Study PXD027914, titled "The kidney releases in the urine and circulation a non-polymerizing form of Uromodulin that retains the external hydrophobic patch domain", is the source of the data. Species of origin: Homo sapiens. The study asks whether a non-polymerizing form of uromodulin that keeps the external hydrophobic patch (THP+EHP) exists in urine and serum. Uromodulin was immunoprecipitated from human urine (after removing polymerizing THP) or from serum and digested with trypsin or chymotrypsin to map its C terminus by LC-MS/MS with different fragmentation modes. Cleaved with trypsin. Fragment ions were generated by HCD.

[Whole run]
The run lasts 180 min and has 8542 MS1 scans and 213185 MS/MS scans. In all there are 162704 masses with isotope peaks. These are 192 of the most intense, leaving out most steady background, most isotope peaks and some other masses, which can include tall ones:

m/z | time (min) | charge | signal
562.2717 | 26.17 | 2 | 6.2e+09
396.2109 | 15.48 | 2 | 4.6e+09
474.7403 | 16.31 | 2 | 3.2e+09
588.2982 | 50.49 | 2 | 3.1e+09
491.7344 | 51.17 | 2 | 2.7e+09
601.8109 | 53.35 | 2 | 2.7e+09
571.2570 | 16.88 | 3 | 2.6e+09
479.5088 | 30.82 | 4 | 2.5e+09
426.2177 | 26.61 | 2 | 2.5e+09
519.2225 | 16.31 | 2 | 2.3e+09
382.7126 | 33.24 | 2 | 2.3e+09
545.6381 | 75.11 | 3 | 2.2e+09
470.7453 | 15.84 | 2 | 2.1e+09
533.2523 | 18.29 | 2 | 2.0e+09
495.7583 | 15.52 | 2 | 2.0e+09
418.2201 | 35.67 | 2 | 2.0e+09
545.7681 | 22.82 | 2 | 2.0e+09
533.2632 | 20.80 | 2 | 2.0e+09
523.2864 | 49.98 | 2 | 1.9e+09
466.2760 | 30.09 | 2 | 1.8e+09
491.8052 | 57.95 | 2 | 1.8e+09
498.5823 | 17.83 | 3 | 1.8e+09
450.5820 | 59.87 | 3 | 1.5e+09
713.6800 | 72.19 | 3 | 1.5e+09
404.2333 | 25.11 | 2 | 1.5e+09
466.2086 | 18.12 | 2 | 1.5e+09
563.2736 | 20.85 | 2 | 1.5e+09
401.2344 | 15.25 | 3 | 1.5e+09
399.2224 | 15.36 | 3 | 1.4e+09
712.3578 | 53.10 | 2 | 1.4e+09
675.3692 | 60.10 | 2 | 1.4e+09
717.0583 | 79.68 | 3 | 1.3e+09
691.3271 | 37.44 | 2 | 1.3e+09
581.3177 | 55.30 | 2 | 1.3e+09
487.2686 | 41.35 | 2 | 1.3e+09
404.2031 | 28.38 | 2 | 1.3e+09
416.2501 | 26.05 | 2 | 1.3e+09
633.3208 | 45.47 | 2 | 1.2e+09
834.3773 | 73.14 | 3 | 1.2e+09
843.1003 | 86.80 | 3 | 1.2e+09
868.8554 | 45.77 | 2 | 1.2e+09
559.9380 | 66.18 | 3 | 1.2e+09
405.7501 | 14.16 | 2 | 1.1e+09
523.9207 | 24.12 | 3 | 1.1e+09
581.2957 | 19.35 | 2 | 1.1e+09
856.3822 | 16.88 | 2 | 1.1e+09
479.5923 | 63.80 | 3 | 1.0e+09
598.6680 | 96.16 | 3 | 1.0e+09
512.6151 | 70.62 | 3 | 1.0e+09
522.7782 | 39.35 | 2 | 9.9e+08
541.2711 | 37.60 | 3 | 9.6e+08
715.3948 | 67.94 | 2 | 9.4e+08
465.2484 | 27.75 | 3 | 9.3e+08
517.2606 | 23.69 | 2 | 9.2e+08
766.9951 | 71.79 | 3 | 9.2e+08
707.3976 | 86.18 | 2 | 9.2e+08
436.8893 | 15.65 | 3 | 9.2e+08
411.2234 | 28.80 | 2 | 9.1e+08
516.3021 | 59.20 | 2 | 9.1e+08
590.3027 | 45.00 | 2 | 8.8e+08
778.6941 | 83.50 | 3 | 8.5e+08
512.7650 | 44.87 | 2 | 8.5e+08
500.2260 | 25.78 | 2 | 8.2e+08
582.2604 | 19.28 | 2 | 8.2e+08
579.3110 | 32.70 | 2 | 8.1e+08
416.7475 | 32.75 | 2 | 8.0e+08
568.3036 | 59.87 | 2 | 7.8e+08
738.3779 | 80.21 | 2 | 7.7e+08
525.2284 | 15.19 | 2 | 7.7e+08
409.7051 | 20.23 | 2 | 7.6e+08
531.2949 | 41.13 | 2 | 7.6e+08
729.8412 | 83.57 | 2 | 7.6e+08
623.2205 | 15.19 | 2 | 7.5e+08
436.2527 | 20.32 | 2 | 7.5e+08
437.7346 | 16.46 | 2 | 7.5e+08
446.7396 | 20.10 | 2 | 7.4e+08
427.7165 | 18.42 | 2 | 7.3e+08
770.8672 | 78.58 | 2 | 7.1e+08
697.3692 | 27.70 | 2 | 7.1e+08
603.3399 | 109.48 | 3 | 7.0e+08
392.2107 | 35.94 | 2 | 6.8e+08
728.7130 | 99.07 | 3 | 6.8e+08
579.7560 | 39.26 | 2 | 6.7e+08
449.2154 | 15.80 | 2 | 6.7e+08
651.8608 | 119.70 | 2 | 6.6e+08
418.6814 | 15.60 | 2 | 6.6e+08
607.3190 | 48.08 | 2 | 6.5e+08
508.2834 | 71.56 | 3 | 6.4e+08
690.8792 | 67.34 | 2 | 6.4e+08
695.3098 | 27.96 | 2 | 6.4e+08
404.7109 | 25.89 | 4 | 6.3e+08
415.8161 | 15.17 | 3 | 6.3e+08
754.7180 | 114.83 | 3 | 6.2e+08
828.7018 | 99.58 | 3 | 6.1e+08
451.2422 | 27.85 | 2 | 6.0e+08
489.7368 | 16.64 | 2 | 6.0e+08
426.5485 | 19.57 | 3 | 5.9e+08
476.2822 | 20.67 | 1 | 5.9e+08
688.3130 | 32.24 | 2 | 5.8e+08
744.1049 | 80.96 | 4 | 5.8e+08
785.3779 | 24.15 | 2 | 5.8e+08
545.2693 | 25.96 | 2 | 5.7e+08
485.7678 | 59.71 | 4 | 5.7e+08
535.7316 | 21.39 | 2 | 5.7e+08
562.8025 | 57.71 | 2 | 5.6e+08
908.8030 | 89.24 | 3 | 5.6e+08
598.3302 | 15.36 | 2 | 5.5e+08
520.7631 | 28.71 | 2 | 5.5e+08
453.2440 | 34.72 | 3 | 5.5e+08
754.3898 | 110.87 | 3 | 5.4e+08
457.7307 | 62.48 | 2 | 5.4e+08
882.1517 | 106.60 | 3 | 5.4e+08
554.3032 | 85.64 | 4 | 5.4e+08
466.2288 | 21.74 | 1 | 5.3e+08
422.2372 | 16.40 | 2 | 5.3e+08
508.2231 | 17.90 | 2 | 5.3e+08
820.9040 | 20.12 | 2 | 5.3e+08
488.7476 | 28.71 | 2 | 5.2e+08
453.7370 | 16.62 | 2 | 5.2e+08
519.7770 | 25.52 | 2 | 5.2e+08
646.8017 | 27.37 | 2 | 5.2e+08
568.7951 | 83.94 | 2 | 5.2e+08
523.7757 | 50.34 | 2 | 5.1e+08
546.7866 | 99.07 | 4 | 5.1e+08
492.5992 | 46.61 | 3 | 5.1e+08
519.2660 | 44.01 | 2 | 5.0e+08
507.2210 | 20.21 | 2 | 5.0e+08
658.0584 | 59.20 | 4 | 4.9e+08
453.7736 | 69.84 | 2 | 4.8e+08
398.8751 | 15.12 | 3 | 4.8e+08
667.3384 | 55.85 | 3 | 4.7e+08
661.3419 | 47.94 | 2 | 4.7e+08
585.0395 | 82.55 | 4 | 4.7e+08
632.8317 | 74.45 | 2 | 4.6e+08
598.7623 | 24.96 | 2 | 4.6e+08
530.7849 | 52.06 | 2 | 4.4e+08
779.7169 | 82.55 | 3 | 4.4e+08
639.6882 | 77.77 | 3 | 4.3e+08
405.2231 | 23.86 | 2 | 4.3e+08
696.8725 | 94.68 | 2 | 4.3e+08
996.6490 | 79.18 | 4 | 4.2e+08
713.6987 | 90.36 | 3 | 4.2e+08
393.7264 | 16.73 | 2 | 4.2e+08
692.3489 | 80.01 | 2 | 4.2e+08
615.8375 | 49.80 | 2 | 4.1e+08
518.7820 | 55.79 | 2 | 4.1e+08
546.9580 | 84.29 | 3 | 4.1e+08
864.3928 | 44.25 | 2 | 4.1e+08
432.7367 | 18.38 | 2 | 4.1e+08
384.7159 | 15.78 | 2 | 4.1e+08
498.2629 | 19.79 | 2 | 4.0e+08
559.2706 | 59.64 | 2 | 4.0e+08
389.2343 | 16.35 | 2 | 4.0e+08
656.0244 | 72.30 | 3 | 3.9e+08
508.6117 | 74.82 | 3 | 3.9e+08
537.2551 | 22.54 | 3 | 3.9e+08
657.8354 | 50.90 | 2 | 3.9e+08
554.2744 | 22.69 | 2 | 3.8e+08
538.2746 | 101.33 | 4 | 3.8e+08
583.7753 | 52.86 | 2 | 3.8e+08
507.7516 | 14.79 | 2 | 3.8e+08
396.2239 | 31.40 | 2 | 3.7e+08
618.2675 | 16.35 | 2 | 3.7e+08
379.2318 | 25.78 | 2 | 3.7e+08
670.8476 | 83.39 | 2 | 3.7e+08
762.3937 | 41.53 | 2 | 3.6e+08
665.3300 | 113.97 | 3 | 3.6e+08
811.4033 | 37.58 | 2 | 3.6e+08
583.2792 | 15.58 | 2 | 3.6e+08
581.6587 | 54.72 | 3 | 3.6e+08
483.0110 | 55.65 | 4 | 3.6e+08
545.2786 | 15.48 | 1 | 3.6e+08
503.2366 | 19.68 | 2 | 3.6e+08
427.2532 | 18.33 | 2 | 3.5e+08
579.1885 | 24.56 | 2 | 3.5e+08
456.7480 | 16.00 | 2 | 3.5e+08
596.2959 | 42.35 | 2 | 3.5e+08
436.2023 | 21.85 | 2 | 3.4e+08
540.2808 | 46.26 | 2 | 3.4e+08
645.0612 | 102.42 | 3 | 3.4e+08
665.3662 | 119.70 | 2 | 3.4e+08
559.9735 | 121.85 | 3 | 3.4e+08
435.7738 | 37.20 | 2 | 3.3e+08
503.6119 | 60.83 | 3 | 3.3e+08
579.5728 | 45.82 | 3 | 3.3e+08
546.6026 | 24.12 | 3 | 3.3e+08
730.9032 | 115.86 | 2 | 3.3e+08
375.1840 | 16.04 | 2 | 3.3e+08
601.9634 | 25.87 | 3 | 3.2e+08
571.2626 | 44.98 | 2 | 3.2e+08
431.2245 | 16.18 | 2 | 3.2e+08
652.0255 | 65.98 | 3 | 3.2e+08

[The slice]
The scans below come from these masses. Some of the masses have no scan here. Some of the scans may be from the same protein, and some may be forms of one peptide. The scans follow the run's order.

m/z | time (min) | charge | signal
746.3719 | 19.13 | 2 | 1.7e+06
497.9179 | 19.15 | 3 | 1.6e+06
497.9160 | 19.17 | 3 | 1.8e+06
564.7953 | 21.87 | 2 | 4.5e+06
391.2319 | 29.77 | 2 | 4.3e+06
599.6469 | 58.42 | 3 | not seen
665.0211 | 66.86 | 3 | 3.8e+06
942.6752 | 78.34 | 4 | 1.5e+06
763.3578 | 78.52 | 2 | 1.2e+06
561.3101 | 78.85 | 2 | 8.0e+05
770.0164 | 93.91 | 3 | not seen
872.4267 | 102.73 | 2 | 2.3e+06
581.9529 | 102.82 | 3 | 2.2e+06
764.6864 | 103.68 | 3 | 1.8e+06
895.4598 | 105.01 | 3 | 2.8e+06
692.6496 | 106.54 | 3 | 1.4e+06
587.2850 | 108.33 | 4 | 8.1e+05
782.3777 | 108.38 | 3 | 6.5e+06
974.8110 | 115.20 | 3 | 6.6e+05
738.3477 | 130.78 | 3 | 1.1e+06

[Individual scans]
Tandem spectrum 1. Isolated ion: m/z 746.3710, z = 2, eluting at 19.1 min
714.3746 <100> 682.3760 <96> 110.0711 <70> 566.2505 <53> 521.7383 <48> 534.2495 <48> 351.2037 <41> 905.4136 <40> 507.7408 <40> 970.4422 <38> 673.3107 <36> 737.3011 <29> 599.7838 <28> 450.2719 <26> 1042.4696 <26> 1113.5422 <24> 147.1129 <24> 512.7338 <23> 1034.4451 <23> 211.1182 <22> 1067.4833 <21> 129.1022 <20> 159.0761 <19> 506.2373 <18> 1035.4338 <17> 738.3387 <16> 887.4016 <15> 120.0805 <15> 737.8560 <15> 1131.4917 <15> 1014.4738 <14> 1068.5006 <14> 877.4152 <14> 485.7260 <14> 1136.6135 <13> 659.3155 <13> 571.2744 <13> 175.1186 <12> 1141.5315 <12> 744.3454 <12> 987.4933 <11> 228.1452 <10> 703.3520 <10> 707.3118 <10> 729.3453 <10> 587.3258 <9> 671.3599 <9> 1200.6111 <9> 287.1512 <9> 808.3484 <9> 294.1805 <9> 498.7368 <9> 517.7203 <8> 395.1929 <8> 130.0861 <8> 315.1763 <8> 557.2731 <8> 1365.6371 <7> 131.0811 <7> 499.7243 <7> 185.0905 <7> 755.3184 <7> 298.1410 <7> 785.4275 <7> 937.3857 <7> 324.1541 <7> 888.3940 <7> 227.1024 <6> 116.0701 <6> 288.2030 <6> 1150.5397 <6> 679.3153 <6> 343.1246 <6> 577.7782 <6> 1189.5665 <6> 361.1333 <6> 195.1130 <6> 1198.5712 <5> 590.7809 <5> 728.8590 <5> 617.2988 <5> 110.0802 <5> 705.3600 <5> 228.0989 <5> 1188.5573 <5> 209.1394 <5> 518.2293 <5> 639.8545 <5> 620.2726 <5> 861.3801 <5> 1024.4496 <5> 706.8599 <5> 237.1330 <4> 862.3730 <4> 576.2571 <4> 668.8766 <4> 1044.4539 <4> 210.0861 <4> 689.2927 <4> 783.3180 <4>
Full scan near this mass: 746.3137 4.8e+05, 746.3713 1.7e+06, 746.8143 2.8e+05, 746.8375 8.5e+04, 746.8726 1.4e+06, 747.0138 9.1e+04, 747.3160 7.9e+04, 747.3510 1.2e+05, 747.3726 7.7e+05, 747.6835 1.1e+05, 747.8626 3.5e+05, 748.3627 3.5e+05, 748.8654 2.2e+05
Labelled peaks: 147.1129 y1+ +K | 294.1805 y2+ +F | 351.2037 y3+ +G | 450.2719 y4+ +V | 587.3258 y5+ +H | 785.4275 y7+ +PT | 1188.5573 y11+ | 506.2373 b4+ | 620.2726 b5+ +N | 707.3118 b6+ +S | 905.4136 b8+ +PT | 1042.4696 b9+ +H | 521.7383 b9++ | 1141.5315 b10+ +V | 571.2744 b10++ | 1198.5712 b11+ +G | 599.7838 b11++ | 673.3107 b12++ +F | 129.1022 y1-H2O+ | 130.0861 y1-NH3+ | 671.3599 y6-NH3+ | 287.1512 b2-NH3+ | 689.2927 b6-H2O+ | 887.4016 b8-H2O+ | 888.3940 b8-NH3+ | 1024.4496 b9-H2O+ | 512.7338 b9-H2O++ | 590.7809 b11-H2O++ | 679.3153 a6+ | 877.4152 a8+ | 1014.4738 a9+ | 1113.5422 a10+ | 737.8560 p-NH3++ | 110.0711 immonium H | 120.0805 immonium F | 1189.5665 y11+ isotope
Putative peptide: FRSDNSPTHVGFK
Posterior probability: 99%
Protein: Cubilin (CUBN, O60494)

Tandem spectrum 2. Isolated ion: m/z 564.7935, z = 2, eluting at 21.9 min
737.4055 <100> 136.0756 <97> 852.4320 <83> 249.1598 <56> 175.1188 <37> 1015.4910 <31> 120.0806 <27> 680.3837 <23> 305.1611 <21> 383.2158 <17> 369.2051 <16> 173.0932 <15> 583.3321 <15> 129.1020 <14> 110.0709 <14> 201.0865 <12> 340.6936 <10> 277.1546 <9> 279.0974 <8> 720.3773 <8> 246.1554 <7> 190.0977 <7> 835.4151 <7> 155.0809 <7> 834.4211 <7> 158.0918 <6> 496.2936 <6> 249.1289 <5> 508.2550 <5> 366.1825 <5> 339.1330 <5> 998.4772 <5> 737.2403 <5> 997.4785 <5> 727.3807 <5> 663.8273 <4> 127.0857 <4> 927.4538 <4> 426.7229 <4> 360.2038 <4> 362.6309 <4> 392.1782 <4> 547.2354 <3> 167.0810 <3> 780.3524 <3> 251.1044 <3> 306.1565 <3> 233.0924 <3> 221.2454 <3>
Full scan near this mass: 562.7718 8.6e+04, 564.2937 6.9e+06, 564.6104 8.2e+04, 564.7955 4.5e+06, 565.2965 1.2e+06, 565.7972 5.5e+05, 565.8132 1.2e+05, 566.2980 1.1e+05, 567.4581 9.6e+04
Labelled peaks: 175.1188 y1+ +R | 246.1554 y2+ +A | 383.2158 y3+ +H | 496.2936 y4+ +I | 583.3321 y5+ +S | 680.3837 y6+ +P | 340.6936 y6++ | 737.4055 y7+ +G | 369.2051 y7++ | 852.4320 y8+ +D | 426.7229 y8++ | 1015.4910 y9+ +Y | 508.2550 y9++ | 277.1546 b2+ +IY | 392.1782 b3+ +D | 158.0918 y1-NH3+ | 366.1825 y3-NH3+ | 720.3773 y7-NH3+ | 360.2038 y7-H2O++ | 834.4211 y8-H2O+ | 835.4151 y8-NH3+ | 997.4785 y9-H2O+ | 998.4772 y9-NH3+ | 249.1598 a2+ | 127.0857 internal GP-CO | 155.0809 internal GP | 251.1044 internal YD-CO | 279.0974 internal YD | 110.0709 immonium H | 136.0756 immonium Y
Putative peptide: IYDGPSIHAR
Posterior probability: 99%
Protein: Cubilin (CUBN, O60494)

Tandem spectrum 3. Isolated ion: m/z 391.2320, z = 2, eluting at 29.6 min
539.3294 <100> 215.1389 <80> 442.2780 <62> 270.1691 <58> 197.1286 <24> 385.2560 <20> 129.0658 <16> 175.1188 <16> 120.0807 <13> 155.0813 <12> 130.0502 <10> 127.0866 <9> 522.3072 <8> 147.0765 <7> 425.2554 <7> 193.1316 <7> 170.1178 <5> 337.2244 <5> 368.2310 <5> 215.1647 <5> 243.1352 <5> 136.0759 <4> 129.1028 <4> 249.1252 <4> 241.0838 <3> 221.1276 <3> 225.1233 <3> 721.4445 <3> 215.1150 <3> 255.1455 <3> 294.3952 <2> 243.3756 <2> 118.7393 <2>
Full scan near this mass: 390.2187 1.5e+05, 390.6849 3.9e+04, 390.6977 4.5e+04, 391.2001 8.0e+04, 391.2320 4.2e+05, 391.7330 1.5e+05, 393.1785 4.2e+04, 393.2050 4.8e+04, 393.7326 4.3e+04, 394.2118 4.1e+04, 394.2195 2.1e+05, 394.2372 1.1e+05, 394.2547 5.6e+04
Labelled peaks: 175.1188 y1+ +R | 385.2560 y3+ +PI | 442.2780 y4+ +G | 539.3294 y5+ +P | 270.1691 y5++ | 243.1352 b2+ +EI | 368.2310 y3-NH3+ | 425.2554 y4-NH3+ | 522.3072 y5-NH3+ | 225.1233 b2-H2O+ | 215.1389 a2+ | 127.0866 internal PG-CO | 155.0813 internal PG
Putative peptide: EIPGPIR
Posterior probability: 98%
Protein: Cubilin (CUBN, O60494)

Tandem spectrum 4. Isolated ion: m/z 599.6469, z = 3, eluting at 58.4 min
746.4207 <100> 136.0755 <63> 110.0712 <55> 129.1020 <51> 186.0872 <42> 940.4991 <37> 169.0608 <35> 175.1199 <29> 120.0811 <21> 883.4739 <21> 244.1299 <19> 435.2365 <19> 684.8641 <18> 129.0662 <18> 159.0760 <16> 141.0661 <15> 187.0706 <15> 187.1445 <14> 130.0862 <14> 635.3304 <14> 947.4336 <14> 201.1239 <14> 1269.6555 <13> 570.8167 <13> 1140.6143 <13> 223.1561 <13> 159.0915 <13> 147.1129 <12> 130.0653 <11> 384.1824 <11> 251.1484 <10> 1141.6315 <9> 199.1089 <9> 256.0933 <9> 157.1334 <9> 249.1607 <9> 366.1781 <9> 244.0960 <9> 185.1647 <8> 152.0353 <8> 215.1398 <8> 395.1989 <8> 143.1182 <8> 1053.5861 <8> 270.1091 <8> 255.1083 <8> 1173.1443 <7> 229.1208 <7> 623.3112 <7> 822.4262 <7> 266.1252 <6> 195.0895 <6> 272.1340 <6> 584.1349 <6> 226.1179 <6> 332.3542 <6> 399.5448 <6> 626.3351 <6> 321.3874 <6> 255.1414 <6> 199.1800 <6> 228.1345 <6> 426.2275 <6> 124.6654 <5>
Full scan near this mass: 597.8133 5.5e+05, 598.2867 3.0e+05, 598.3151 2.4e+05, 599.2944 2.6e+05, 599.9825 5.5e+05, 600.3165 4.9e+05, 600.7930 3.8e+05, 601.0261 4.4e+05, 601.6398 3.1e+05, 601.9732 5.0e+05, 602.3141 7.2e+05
Labelled peaks: 175.1199 y1+ +R | 435.2365 y3+ +PY | 746.4207 y6+ +PTL | 883.4739 y7+ +H | 940.4991 y8+ +G | 1053.5861 y9+ +I | 1140.6143 y10+ +S | 570.8167 y10++ | 1269.6555 y11+ +E | 635.3304 y11++ | 684.8641 y12++ +V | 186.0872 b2+ +GQ | 626.3351 y11-H2O++ | 169.0608 b2-NH3+ | 255.1083 b3-H2O+ | 256.0933 b3-NH3+ | 187.1445 internal TL-CO | 195.0895 internal GH | 199.1089 internal PT | 201.1239 internal SI | 215.1398 internal TL | 226.1179 internal SGV-H2O | 244.1299 internal SGV | 110.0712 immonium H | 136.0755 immonium Y
Putative peptide: GQSGVVESIGHPTLPYR
Posterior probability: 99%
Protein: Cubilin (CUBN, O60494)

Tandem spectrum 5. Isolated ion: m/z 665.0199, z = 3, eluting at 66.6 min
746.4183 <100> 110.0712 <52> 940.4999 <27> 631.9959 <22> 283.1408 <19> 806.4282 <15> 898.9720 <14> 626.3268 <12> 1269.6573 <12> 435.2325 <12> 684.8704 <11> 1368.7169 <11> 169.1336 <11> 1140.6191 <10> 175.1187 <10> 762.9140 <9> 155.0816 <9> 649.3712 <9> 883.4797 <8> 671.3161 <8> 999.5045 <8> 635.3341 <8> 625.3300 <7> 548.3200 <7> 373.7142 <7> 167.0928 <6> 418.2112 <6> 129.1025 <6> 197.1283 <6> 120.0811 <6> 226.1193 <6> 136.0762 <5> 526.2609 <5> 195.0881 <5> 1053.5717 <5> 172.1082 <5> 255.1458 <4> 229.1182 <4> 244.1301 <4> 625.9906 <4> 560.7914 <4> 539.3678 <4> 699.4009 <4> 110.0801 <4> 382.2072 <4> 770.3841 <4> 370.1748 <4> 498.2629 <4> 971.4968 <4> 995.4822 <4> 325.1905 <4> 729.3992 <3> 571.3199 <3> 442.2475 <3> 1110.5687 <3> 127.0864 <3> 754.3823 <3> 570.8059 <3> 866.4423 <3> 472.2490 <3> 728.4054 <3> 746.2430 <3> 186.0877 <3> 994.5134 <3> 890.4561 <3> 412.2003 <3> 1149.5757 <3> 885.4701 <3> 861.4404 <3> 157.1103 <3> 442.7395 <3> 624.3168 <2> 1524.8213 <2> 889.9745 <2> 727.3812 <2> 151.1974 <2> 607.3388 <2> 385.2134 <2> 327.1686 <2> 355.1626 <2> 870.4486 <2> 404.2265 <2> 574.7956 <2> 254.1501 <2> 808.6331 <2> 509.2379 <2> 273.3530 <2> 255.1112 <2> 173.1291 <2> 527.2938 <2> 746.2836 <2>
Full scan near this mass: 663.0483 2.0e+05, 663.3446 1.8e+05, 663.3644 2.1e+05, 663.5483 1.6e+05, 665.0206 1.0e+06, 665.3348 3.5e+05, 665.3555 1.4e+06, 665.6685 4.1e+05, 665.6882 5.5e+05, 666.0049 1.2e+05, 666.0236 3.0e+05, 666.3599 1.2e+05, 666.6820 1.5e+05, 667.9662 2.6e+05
Relative to scan 4, the neutral mass is about 196.12 Da heavier. Recurring here: that scan's y6+, y7+, y8+, y10+, y10++, y11+, y11++ and y12++. Shifted by that mass: that scan's b2+ to 382.2072 (b4+ here).
Labelled peaks: 175.1187 y1+ +R | 435.2325 y3+ +PY | 548.3200 y4+ +L | 649.3712 y5+ +T | 325.1905 y5++ | 746.4183 y6+ +P | 373.7142 y6++ | 883.4797 y7+ +H | 442.2475 y7++ | 940.4999 y8+ +G | 527.2938 y9++ +I | 1140.6191 y10+ +S | 570.8059 y10++ | 1269.6573 y11+ +E | 635.3341 y11++ | 1368.7169 y12+ +V | 684.8704 y12++ | 1524.8213 y14+ +GV | 762.9140 y14++ | 806.4282 y15++ +S | 870.4486 y16++ +Q | 898.9720 y17++ +G | 631.9959 y18+++ +P | 197.1283 b2+ +VP | 254.1501 b3+ +G | 382.2072 b4+ +Q | 526.2609 b6+ +SG | 625.3300 b7+ +V | 1053.5717 b11+ | 1110.5687 b12+ +G | 624.3168 b13++ +H | 157.1103 y1-H2O+ | 418.2112 y3-NH3+ | 728.4054 y6-H2O+ | 729.3992 y6-NH3+ | 866.4423 y7-NH3+ | 626.3268 y11-H2O++ | 861.4404 y16-H2O++ | 889.9745 y17-H2O++ | 890.4561 y17-NH3++ | 509.2379 b6-NH3+ | 169.1336 a2+ | 127.0864 internal PG-CO | 155.0816 internal PG | 167.0928 internal GH-CO | 186.0877 internal GQ | 195.0881 internal GH | 226.1193 internal SGV-H2O | 229.1182 internal VE | 244.1301 internal SGV | 283.1408 internal PGQ | 370.1748 internal PGQS | 110.0712 immonium H | 136.0762 immonium Y
Putative peptide: VPGQSGVVESIGHPTLPYR
Posterior probability: 99%
Protein: Cubilin (CUBN, O60494)
Likely co-fragmented peptide: RVVIAC(cam)EGNPQVPVHFDG (3+), giving 539.3678 b5+ | 671.3161 y6+ | 699.4009 b6+ | 770.3841 y7+ | 999.5045 b9+

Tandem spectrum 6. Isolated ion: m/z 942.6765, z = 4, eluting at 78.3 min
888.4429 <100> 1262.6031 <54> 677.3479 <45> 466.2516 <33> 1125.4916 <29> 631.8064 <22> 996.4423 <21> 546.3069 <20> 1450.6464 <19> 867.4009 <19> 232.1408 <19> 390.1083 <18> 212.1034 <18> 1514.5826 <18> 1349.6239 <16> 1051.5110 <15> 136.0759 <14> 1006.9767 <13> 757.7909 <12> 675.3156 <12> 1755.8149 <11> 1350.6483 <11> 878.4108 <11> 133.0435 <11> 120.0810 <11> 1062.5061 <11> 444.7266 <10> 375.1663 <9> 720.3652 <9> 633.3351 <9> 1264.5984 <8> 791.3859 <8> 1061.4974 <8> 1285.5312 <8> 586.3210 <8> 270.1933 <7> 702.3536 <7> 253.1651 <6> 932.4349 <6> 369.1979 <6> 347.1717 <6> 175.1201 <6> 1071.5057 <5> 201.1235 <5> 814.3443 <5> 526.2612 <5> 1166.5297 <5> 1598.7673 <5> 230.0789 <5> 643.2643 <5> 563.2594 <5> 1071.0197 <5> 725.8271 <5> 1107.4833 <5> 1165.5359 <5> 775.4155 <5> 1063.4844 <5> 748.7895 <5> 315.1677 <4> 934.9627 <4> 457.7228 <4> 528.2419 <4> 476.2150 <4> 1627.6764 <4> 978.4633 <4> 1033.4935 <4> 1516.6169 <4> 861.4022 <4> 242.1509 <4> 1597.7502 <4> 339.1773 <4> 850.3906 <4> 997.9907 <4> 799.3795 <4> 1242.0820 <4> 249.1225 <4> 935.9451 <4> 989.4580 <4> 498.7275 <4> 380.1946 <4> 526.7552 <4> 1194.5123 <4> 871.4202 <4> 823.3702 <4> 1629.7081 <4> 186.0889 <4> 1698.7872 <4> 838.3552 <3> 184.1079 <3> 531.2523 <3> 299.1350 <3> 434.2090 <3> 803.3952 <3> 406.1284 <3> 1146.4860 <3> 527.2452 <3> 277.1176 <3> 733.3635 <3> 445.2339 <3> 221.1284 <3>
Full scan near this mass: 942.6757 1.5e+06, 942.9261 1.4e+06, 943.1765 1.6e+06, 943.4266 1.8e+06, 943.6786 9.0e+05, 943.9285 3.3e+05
Labelled peaks: 175.1201 y1+ +R | 232.1408 y2+ +G | 369.1979 y3+ +H | 466.2516 y4+ +P | 677.3479 y6+ +PN | 339.1773 y6++ | 791.3859 y7+ +N | 888.4429 y8+ +P | 444.7266 y8++ | 1051.5110 y9+ +Y | 526.2612 y9++ | 1165.5359 y10+ +N | 1262.6031 y11+ +P | 631.8064 y11++ | 1349.6239 y12+ +S | 675.3156 y12++ | 1597.7502 y14+ +FT | 799.3795 y14++ | 1698.7872 y15+ +T | 1755.8149 y16+ +G | 878.4108 y16++ | 934.9627 y17++ +I | 978.4633 y18++ +S | 1006.9767 y19++ +G | 1071.0197 y20++ +Q | 1242.0820 y24++ | 270.1933 b2+ +LR | 546.3069 b4+ +FE | 633.3351 b5+ +S | 720.3652 b6+ +S | 867.4009 b7+ +M(ox) | 434.2090 b7++ | 996.4423 b8+ +E | 498.7275 b8++ | 1125.4916 b9+ +E | 1285.5312 b10+ +C(cam) | 643.2643 b10++ | 1514.5826 b13+ +GGD | 757.7909 b13++ | 1627.6764 b14+ +L | 814.3443 b14++ | 563.2594 y5-NH3+ | 871.4202 y8-NH3+ | 997.9907 y19-H2O++ | 1062.5061 y20-NH3++ | 253.1651 b2-NH3+ | 702.3536 b6-H2O+ | 850.3906 b7-NH3+ | 1107.4833 b9-H2O+ | 748.7895 b13-H2O++ | 184.1079 internal PN-CO | 186.0889 internal QG | 201.1235 internal SI | 212.1034 internal PN | 221.1284 internal TF-CO | 230.0789 internal GGD | 242.1509 internal LQ | 249.1225 internal TF | 277.1176 internal FE | 299.1350 internal SPN | 315.1677 internal GSIG | 375.1663 internal PNY | 390.1083 internal C(cam)GGD | 406.1284 internal M(ox)EE | 120.0810 immonium F | 133.0435 immonium C(cam) | 136.0759 immonium Y | 1166.5297 y10+ isotope | 1598.7673 y14+ isotope
Putative peptide: LRFESSM(ox)EEC(cam)GGDLQGSIGTFTSPNYPNPNPHGR
Posterior probability: 99%
Protein: Cubilin (CUBN, O60494)

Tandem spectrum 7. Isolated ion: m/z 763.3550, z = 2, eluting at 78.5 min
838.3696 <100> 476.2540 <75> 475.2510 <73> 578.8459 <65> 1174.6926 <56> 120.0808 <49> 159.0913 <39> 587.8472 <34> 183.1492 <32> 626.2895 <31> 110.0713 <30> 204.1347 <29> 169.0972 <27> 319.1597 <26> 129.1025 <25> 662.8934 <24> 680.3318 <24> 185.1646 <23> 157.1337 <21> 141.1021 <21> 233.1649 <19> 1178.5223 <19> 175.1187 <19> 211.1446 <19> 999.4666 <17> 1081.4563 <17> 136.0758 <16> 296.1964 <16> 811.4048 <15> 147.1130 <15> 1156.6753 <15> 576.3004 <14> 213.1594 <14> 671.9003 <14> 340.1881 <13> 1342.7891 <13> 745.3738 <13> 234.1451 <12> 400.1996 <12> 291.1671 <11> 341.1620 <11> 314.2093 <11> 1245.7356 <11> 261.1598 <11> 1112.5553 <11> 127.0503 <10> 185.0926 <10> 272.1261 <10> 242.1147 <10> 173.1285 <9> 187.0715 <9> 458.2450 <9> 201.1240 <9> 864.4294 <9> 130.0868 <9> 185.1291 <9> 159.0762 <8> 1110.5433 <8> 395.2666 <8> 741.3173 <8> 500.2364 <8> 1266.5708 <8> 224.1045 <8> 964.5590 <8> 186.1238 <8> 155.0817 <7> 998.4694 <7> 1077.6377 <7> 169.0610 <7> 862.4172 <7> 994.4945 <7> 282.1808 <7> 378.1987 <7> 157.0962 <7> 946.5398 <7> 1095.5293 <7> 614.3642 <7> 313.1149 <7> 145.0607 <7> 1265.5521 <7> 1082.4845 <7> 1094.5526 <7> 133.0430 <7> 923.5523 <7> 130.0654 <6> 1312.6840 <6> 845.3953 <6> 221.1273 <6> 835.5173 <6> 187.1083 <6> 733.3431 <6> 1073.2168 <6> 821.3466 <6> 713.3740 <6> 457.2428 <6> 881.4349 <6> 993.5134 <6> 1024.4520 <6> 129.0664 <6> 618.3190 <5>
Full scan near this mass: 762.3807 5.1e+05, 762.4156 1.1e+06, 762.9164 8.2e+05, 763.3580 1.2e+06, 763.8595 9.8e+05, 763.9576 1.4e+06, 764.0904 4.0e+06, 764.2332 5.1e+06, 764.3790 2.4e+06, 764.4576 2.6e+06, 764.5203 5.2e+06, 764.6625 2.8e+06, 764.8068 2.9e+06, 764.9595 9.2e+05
Labelled peaks: 175.1187 y1+ +R | 626.2895 y5+ | 741.3173 y6+ +D | 838.3696 y7+ +P | 1024.4520 y8+ +W | 1178.5223 y10+ +PG | 1265.5521 y11+ +S | 261.1598 b2+ +LF | 821.3466 y7-NH3+ | 233.1649 a2+ | 224.1045 internal SPG-H2O | 242.1147 internal SPG | 341.1620 internal PGW | 120.0808 immonium F | 136.0758 immonium Y | 159.0913 immonium W
Putative peptide: LFSPGWPDSYSNR
Posterior probability: 99%
Protein: Cubilin (CUBN, O60494)

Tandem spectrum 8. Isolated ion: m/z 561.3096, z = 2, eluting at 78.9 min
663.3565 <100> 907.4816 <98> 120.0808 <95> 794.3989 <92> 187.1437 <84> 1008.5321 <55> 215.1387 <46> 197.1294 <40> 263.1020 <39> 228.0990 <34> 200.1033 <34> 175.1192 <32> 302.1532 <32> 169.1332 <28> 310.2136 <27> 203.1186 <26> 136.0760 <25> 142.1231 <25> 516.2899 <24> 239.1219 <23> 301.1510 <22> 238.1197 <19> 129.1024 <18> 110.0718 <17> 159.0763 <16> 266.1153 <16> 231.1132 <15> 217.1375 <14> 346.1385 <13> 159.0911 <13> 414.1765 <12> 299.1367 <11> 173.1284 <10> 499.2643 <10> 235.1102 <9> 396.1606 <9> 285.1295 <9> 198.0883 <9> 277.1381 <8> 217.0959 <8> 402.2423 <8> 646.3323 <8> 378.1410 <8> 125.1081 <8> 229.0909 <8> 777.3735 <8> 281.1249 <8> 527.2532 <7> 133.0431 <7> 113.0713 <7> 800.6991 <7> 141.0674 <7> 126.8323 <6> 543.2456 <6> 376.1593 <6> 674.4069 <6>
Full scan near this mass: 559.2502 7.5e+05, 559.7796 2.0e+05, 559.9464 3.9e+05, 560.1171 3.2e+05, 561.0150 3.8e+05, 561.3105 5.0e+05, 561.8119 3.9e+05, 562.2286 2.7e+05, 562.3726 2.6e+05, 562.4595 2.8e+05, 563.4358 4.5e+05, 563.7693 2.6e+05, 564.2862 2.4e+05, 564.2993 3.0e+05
Labelled peaks: 175.1192 y1+ +R | 402.2423 y3+ +NL | 516.2899 y4+ +N | 663.3565 y5+ +F | 794.3989 y6+ +M | 907.4816 y7+ +L | 1008.5321 y8+ +T | 215.1387 b2+ +IT | 499.2643 y4-NH3+ | 646.3323 y5-NH3+ | 777.3735 y6-NH3+ | 197.1294 b2-H2O+ | 310.2136 b3-H2O+ | 187.1437 a2+ | 229.0909 internal NN | 376.1593 internal FNN | 120.0808 immonium F
Putative peptide: ITLMFNNLR
Posterior probability: 99%
Protein: Cubilin (CUBN, O60494)

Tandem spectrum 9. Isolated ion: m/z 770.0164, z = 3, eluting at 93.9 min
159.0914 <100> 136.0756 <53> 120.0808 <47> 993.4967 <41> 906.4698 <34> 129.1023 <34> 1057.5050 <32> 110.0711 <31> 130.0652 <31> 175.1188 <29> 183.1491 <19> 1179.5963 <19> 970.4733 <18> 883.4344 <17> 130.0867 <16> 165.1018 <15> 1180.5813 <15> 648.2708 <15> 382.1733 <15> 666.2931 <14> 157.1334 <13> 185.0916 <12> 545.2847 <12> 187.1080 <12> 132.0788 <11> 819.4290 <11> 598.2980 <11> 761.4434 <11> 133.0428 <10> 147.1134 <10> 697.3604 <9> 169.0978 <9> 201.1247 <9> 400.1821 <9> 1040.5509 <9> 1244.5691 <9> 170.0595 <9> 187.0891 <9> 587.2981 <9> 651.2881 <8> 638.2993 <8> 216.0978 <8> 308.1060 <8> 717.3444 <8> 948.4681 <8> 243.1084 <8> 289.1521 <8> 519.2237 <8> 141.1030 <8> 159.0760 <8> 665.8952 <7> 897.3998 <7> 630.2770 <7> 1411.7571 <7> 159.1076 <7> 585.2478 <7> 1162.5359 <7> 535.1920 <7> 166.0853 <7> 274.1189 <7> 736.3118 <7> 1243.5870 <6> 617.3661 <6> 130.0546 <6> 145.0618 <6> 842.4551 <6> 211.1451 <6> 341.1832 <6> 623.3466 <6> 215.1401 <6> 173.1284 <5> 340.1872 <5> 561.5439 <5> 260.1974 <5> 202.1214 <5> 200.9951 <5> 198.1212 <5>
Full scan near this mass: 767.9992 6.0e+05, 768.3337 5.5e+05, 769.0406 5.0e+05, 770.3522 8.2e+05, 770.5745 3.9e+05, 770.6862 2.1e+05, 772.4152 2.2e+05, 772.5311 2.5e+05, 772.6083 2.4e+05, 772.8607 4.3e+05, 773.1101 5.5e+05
Labelled peaks: 175.1188 y1+ +R | 598.2980 y4+ +M(ox)YL | 697.3604 y5+ +V | 883.4344 y7+ +GE | 970.4733 y8+ +S | 1057.5050 y9+ +S | 1243.5870 y10+ +W | 308.1060 b2+ +FC(cam) | 666.2931 b6+ | 906.4698 y8-CH4SO+ | 993.4967 y9-CH4SO+ | 535.1920 b5-H2O+ | 648.2708 b6-H2O+ | 638.2993 a6+ | 400.1821 internal PSSQ | 120.0808 immonium F | 133.0428 immonium C(cam) | 136.0756 immonium Y | 159.0914 immonium W
Putative peptide: FC(cam)GTSLPSSQWSSGEVM(ox)YLR
Posterior probability: 90%
Protein: Cubilin (CUBN, O60494)

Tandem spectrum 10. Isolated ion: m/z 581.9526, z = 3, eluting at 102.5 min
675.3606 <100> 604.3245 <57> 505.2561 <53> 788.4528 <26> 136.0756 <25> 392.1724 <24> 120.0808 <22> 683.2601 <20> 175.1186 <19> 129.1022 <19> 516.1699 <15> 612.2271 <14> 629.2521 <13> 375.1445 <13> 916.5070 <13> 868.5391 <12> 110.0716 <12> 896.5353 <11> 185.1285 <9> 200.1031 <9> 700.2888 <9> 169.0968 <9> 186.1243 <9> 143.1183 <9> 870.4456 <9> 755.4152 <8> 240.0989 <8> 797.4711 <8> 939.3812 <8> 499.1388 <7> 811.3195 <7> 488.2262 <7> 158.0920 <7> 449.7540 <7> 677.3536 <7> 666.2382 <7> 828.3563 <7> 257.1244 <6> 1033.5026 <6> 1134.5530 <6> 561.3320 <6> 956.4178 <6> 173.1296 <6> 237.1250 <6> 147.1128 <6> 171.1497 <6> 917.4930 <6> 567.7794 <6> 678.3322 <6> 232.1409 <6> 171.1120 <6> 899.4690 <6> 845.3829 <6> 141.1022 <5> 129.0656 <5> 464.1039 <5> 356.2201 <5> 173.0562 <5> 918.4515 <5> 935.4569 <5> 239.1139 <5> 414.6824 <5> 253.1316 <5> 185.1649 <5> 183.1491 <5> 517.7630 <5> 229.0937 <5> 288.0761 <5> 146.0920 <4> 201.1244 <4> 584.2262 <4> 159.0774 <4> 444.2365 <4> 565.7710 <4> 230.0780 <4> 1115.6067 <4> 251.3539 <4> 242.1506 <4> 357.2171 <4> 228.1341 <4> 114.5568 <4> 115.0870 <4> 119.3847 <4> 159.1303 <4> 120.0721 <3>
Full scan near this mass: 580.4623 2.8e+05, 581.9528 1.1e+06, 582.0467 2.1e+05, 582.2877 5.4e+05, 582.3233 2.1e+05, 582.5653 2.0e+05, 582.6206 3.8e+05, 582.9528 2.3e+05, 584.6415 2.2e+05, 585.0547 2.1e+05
Labelled peaks: 175.1186 y1+ +R | 232.1409 y2+ +G | 392.1724 y3+ +C(cam) | 505.2561 y4+ +L | 253.1316 y4++ | 604.3245 y5+ +V | 675.3606 y6+ +A | 788.4528 y7+ +L | 916.5070 y8+ +Q | 1115.6067 y10+ +AQ | 173.0562 b2+ +DG | 516.1699 b5+ +DNN | 629.2521 b6+ +L | 700.2888 b7+ +A | 828.3563 b8+ +Q | 956.4178 b9+ +Q | 158.0920 y1-NH3+ | 375.1445 y3-NH3+ | 488.2262 y4-NH3+ | 899.4690 y8-NH3+ | 499.1388 b5-NH3+ | 612.2271 b6-NH3+ | 683.2601 b7-NH3+ | 811.3195 b8-NH3+ | 939.3812 b9-NH3+ | 143.1183 internal AV-CO | 171.1120 internal AV | 185.1285 internal LA | 200.1031 internal AQ | 228.1341 internal NL | 229.0937 internal NN | 230.0780 internal DN | 242.1506 internal QL | 257.1244 internal QQ
Putative peptide: DGDNNLAQQLAVLC(cam)GR
Posterior probability: 99%
Protein: Cubilin (CUBN, O60494)

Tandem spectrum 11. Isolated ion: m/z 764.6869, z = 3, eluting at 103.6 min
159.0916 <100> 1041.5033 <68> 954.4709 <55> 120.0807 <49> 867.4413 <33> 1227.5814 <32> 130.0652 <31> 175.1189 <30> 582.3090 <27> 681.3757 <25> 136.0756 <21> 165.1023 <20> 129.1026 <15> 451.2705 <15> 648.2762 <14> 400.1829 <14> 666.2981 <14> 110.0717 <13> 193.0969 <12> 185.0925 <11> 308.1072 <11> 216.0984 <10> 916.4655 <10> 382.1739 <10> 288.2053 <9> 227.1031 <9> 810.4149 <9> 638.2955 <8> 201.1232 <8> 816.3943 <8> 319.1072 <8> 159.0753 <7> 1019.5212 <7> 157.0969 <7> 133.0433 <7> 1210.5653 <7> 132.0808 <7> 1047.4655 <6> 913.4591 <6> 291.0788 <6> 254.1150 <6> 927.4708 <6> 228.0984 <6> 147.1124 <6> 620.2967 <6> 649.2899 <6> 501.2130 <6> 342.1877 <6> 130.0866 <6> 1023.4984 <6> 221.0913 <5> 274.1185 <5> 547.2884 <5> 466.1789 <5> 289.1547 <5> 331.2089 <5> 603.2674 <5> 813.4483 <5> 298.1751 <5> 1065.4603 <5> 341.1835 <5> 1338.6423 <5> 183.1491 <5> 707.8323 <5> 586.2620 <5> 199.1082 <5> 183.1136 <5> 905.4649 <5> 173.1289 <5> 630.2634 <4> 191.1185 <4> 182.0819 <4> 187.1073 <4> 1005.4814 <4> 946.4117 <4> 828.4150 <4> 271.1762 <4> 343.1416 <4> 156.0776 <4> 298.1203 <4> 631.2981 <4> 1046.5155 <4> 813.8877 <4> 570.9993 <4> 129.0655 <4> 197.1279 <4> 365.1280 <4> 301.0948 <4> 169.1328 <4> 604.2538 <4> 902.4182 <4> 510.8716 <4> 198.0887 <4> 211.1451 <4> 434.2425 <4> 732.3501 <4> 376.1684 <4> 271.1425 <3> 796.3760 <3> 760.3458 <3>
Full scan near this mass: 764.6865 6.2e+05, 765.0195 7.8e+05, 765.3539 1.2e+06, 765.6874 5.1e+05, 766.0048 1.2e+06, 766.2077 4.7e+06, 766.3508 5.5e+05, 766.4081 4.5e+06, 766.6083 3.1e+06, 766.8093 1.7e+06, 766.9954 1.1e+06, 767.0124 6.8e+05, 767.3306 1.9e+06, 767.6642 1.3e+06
Compared with scan 9, the neutral mass is about 15.99 Da lighter. The peaks in common include scan 9's b2+, b6+ and y1+. Moved by the same mass: that scan's y4+ to 582.3090, y5+ to 681.3757, y7+ to 867.4413, y8+ to 954.4709, y9+ to 1041.5033.
Labelled peaks: 175.1189 y1+ +R | 288.2053 y2+ +L | 451.2705 y3+ +Y | 582.3090 y4+ +M | 681.3757 y5+ +V | 810.4149 y6+ +E | 867.4413 y7+ +G | 954.4709 y8+ +S | 1041.5033 y9+ +S | 1227.5814 y10+ +W | 813.8877 y14++ | 308.1072 b2+ +FC(cam) | 365.1280 b3+ +G | 466.1789 b4+ +T | 666.2981 b6+ +SL | 1065.4603 b10+ | 271.1762 y2-NH3+ | 434.2425 y3-NH3+ | 1023.4984 y9-H2O+ | 1210.5653 y10-NH3+ | 648.2762 b6-H2O+ | 1047.4655 b10-H2O+ | 638.2955 a6+ | 157.0969 internal PS-CO | 159.0753 internal GT | 173.1289 internal SL-CO | 183.1136 internal SL-H2O | 183.1491 internal LP-CO | 185.0925 internal PS | 198.0887 internal SQ-H2O | 201.1232 internal SL | 211.1451 internal LP | 216.0984 internal SQ | 274.1185 internal WS | 298.1751 internal SLP | 301.0948 internal C(cam)GT-H2O | 319.1072 internal C(cam)GT | 400.1829 internal PSSQ | 586.2620 internal PSSQW | 120.0807 immonium F | 133.0433 immonium C(cam) | 136.0756 immonium Y | 159.0916 immonium W
Putative peptide: FC(cam)GTSLPSSQWSSGEVMYLR
Posterior probability: 99%
Protein: Cubilin (CUBN, O60494)

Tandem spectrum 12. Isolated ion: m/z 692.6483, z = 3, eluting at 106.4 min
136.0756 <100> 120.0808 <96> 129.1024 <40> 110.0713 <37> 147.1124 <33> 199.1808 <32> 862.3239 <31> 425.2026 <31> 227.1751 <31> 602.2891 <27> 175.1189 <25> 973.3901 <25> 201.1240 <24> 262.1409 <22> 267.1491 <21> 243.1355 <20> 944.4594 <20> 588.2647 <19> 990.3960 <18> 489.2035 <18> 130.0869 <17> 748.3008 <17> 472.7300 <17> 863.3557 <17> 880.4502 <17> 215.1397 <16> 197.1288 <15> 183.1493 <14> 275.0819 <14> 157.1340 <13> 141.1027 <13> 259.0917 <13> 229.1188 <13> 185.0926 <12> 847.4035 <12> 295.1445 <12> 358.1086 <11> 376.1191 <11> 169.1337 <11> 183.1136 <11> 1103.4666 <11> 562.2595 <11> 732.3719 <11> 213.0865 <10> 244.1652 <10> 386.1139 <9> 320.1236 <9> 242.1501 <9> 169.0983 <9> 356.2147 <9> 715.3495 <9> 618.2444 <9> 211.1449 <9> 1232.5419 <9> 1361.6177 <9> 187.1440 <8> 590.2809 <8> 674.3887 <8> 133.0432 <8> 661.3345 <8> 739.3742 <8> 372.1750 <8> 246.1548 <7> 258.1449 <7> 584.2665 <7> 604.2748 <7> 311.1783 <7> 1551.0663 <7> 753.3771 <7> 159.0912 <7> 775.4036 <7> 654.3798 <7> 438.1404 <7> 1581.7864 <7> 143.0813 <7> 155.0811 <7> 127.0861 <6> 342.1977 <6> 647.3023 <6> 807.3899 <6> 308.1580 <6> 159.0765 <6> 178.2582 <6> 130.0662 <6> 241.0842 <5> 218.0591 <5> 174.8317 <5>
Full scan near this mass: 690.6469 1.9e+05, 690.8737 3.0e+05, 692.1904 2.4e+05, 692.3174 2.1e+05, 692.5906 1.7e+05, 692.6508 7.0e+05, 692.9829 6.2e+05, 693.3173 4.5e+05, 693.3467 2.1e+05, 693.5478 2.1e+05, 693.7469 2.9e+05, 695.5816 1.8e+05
Labelled peaks: 147.1124 y1+ +K | 262.1409 y2+ +D | 425.2026 y3+ +Y | 588.2647 y4+ +Y | 748.3008 y5+ +C(cam) | 862.3239 y6+ +N | 990.3960 y7+ +Q | 1103.4666 y8+ +I | 1232.5419 y9+ +E | 227.1751 b2+ +IL | 356.2147 b3+ +E | 602.2891 b5+ +MD | 129.1024 y1-H2O+ | 130.0869 y1-NH3+ | 973.3901 y7-NH3+ | 584.2665 b5-H2O+ | 199.1808 a2+ | 358.1086 internal EMD-H2O | 372.1750 internal IEE | 376.1191 internal EMD | 438.1404 internal NC(cam)Y | 489.2035 internal LEMD | 133.0432 immonium C(cam) | 136.0756 immonium Y
Putative peptide: ILEMDIEEIQNC(cam)YYDK
Posterior probability: 99%
Protein: Cubilin (CUBN, O60494)

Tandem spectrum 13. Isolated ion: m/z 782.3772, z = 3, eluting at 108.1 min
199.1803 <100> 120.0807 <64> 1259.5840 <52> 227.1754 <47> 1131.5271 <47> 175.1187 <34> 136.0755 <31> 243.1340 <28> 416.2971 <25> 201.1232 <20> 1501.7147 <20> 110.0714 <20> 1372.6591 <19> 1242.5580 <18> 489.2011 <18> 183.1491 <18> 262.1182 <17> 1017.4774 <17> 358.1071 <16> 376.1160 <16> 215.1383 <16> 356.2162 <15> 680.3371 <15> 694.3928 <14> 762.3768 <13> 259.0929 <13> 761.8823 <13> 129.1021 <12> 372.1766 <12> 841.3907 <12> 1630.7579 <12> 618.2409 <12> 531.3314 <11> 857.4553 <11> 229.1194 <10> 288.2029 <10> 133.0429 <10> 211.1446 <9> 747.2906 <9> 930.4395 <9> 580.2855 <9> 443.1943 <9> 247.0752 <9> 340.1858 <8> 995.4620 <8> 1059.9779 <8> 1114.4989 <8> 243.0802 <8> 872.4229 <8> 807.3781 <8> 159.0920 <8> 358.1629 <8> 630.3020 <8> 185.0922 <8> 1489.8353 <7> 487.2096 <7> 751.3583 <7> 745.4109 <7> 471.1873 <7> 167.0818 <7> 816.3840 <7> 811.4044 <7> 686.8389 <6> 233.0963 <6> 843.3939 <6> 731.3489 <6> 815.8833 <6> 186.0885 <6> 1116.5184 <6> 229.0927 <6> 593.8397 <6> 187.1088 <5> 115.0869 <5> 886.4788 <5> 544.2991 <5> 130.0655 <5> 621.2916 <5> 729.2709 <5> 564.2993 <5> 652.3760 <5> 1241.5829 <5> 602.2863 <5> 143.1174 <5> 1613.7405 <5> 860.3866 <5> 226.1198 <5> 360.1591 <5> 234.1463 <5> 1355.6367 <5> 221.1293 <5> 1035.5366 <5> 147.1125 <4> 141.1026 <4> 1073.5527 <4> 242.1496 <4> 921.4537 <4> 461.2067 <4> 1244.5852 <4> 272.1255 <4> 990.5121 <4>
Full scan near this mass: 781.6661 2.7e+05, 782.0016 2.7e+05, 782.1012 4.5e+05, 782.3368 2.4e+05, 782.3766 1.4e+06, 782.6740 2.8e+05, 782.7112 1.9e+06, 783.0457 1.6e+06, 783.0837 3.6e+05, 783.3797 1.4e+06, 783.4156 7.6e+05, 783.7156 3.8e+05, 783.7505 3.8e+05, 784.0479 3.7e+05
Relative to scan 12, this peptide measures about 269.19 Da heavier. Recurring here: scan 12's b2+, b3+ and b5+. Moved by the same mass: that scan's y1+ to 416.2971 (y3+ here), y2+ to 531.3314 (y4+ here), y3+ to 694.3928 (y5+ here), y4+ to 857.4553 (y6+ here), y5+ to 1017.4774 (y7+ here).
Labelled peaks: 175.1187 y1+ +R | 288.2029 y2+ +L | 416.2971 y3+ +K | 531.3314 y4+ +D | 694.3928 y5+ +Y | 857.4553 y6+ +Y | 1017.4774 y7+ +C(cam) | 1131.5271 y8+ +N | 1259.5840 y9+ +Q | 630.3020 y9++ | 1372.6591 y10+ +I | 686.8389 y10++ | 1501.7147 y11+ +E | 751.3583 y11++ | 1630.7579 y12+ +E | 815.8833 y12++ | 872.4229 y13++ +I | 995.4620 y15++ +MD | 1059.9779 y16++ +E | 1116.5184 y17++ +L | 227.1754 b2+ +IL | 356.2162 b3+ +E | 602.2863 b5+ +MD | 1114.4989 y8-NH3+ | 1241.5829 y9-H2O+ | 1242.5580 y9-NH3+ | 621.2916 y9-H2O++ | 1355.6367 y10-NH3+ | 1613.7405 y12-NH3+ | 807.3781 y12-NH3++ | 199.1803 a2+ | 201.1232 internal DI-CO | 215.1383 internal LE-CO | 229.1194 internal DI | 242.1496 internal IQ | 243.1340 internal LE | 247.0752 internal MD | 259.0929 internal EE | 358.1071 internal EMD-H2O | 358.1629 internal DIE | 360.1591 internal MDI | 372.1766 internal IEE | 376.1160 internal EMD | 489.2011 internal LEMD | 133.0429 immonium C(cam) | 136.0755 immonium Y | 816.3840 y12++ isotope
Putative peptide: ILEMDIEEIQNC(cam)YYDKLR
Posterior probability: 99%
Protein: Cubilin (CUBN, O60494)

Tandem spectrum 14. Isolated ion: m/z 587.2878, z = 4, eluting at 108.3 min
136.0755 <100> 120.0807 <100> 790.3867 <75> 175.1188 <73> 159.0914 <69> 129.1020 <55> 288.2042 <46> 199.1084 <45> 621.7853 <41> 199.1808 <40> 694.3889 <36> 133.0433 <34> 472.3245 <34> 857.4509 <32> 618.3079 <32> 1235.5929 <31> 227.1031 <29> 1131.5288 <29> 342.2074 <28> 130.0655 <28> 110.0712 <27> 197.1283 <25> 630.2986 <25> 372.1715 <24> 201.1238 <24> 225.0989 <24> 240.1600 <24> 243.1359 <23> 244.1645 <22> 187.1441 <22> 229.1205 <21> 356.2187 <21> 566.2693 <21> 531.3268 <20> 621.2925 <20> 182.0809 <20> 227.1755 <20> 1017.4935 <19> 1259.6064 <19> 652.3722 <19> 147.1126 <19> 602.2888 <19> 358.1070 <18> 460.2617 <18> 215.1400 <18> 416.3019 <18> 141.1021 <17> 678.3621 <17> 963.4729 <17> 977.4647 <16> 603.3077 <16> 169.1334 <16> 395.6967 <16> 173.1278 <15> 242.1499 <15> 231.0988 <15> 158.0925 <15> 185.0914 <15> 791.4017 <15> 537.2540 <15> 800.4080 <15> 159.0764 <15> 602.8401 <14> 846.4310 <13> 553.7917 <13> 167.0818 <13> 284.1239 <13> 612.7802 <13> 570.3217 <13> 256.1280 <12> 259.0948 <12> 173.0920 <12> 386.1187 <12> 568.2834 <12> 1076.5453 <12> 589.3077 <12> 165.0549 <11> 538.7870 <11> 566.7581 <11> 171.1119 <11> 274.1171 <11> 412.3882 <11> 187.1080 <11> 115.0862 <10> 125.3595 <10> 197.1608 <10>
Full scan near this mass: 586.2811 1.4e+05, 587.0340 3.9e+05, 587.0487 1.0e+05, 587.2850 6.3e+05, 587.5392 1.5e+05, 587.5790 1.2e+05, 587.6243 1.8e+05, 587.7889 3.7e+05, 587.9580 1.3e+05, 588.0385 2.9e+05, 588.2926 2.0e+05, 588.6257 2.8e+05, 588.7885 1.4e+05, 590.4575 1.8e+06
Labelled peaks: 175.1188 y1+ +R | 288.2042 y2+ +L | 416.3019 y3+ +K | 531.3268 y4+ +D | 694.3889 y5+ +Y | 857.4509 y6+ +Y | 1017.4935 y7+ +C(cam) | 1131.5288 y8+ +N | 566.2693 y8++ | 1259.6064 y9+ +Q | 630.2986 y9++ | 227.1755 b2+ +IL | 356.2187 b3+ +E | 602.2888 b5+ +MD | 158.0925 y1-NH3+ | 621.2925 y9-H2O++ | 621.7853 y9-NH3++ | 199.1808 a2+ | 133.0433 immonium C(cam) | 136.0755 immonium Y
Putative peptide: ILEMDIEEIQNC(cam)YYDKLR isolated at M+1
Posterior probability: 99%
Protein: Cubilin (CUBN, O60494)

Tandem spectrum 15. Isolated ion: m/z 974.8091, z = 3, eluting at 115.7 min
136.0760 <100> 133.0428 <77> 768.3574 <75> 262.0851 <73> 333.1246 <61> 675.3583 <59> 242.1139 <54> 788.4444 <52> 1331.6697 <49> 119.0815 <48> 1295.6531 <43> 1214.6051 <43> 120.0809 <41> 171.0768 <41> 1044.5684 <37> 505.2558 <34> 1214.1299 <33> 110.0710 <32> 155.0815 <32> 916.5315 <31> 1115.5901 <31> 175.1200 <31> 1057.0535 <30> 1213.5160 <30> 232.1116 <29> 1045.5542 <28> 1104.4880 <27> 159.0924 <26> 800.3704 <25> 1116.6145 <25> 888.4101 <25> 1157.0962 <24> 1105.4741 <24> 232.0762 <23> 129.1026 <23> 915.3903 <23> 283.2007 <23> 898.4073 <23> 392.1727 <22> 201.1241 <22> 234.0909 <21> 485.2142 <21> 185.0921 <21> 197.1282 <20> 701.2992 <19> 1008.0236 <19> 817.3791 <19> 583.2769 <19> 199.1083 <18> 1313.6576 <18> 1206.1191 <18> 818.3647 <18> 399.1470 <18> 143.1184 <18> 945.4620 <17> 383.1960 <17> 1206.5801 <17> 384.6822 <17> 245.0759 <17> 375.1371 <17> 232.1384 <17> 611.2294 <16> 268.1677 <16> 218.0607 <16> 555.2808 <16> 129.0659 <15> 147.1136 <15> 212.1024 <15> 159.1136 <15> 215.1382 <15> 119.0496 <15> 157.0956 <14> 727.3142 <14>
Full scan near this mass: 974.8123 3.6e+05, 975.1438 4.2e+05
Relative to scan 10, the neutral mass is about 1178.57 Da heavier. Shared peaks include that scan's y1+, y2+, y3+, y4+, y6+, y7+ and y10+.
Labelled peaks: 175.1200 y1+ +R | 232.1384 y2+ +G | 392.1727 y3+ +C(cam) | 505.2558 y4+ +L | 675.3583 y6+ +AV | 788.4444 y7+ +L | 1044.5684 y9+ +QQ | 1115.5901 y10+ +A | 1214.1299 y22++ | 1295.6531 y23++ +Y | 262.0851 b2+ +TC(cam) | 333.1246 b3+ +A | 375.1371 y3-NH3+ | 234.0909 a2+ | 133.0428 immonium C(cam) | 136.0760 immonium Y
Putative peptide: TC(cam)AYDSLVIRDGDNNLAQQLAVLC(cam)GR
Posterior probability: 90%
Protein: Cubilin (CUBN, O60494)

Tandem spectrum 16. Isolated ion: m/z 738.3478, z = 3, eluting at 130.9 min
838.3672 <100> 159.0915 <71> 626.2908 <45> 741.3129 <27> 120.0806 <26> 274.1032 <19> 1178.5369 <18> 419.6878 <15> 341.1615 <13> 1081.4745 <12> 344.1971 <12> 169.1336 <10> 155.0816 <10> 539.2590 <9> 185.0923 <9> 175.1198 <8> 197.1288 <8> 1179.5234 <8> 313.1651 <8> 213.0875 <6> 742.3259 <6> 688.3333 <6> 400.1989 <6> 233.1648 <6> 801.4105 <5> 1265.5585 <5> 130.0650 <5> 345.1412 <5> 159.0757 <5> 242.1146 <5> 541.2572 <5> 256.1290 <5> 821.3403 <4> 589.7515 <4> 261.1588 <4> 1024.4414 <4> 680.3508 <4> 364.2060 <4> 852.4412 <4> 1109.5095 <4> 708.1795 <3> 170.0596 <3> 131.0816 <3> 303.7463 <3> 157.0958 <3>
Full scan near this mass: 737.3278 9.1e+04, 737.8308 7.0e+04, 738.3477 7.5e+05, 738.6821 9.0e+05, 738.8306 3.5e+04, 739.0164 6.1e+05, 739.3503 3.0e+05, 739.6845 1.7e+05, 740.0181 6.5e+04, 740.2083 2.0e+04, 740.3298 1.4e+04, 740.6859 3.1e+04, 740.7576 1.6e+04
Compared with scan 7, this peptide measures about 687.33 Da heavier. Shared peaks include scan 7's y1+, y5+, y6+, y7+, y8+, y10+ and y11+.
Labelled peaks: 175.1198 y1+ +R | 539.2590 y4+ +YSN | 626.2908 y5+ +S | 741.3129 y6+ +D | 838.3672 y7+ +P | 419.6878 y7++ | 1024.4414 y8+ +W | 1081.4745 y9+ +G | 1178.5369 y10+ +P | 1265.5585 y11+ +S | 159.0757 b2+ +TG | 274.1032 b3+ +D | 345.1412 b4+ +A | 541.2572 b6+ +PV | 688.3333 b7+ +F | 801.4105 b8+ +L | 821.3403 y7-NH3+ | 131.0816 a2+ | 155.0816 internal PG | 157.0958 internal SP-CO | 169.1336 internal PV-CO | 185.0923 internal SP | 197.1288 internal PV | 213.0875 internal PD | 233.1648 internal FL-CO | 242.1146 internal SPG | 261.1588 internal FL | 341.1615 internal PGW | 344.1971 internal PVF | 120.0806 immonium F | 159.0915 immonium W
Putative peptide: TGDAPVFLFSPGWPDSYSNR
Posterior probability: 99%
Protein: Cubilin (CUBN, O60494)

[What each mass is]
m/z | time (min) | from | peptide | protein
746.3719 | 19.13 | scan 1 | FRSDNSPTHVGFK | CUBN
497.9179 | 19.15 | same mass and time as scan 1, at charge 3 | FRSDNSPTHVGFK | CUBN
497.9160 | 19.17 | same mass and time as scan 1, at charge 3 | FRSDNSPTHVGFK | CUBN
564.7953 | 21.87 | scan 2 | IYDGPSIHAR | CUBN
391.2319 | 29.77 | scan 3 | EIPGPIR | CUBN
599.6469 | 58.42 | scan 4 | GQSGVVESIGHPTLPYR | CUBN
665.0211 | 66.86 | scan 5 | VPGQSGVVESIGHPTLPYR | CUBN
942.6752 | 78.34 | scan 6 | LRFESSM(ox)EEC(cam)GGDLQGSIGTFTSPNYPNPNPHGR | CUBN
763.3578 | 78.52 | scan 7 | LFSPGWPDSYSNR | CUBN
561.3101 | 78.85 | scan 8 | ITLMFNNLR | CUBN
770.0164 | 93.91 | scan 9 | FC(cam)GTSLPSSQWSSGEVM(ox)YLR | CUBN
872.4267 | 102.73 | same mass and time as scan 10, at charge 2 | DGDNNLAQQLAVLC(cam)GR | CUBN
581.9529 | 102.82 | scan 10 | DGDNNLAQQLAVLC(cam)GR | CUBN
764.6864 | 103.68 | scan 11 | FC(cam)GTSLPSSQWSSGEVMYLR | CUBN
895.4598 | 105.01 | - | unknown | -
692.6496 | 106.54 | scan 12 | ILEMDIEEIQNC(cam)YYDK | CUBN
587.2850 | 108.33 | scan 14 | ILEMDIEEIQNC(cam)YYDKLR isolated at M+1 | CUBN
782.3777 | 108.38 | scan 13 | ILEMDIEEIQNC(cam)YYDKLR | CUBN
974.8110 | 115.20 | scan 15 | TC(cam)AYDSLVIRDGDNNLAQQLAVLC(cam)GR | CUBN
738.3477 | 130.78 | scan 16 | TGDAPVFLFSPGWPDSYSNR | CUBN

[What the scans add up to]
- Scans 1, 2, 3, 4, 5, 6, 7, 8, 9, 10, 11, 12, 13, 14, 15 and 16: 14 peptides of Cubilin (CUBN, O60494). These scans cover residues 1894-1921, 1984-2003, 2031-2063, 2296-2328, 2340-2358, 2443-2476 and 2490-2498 of its 3623 residues.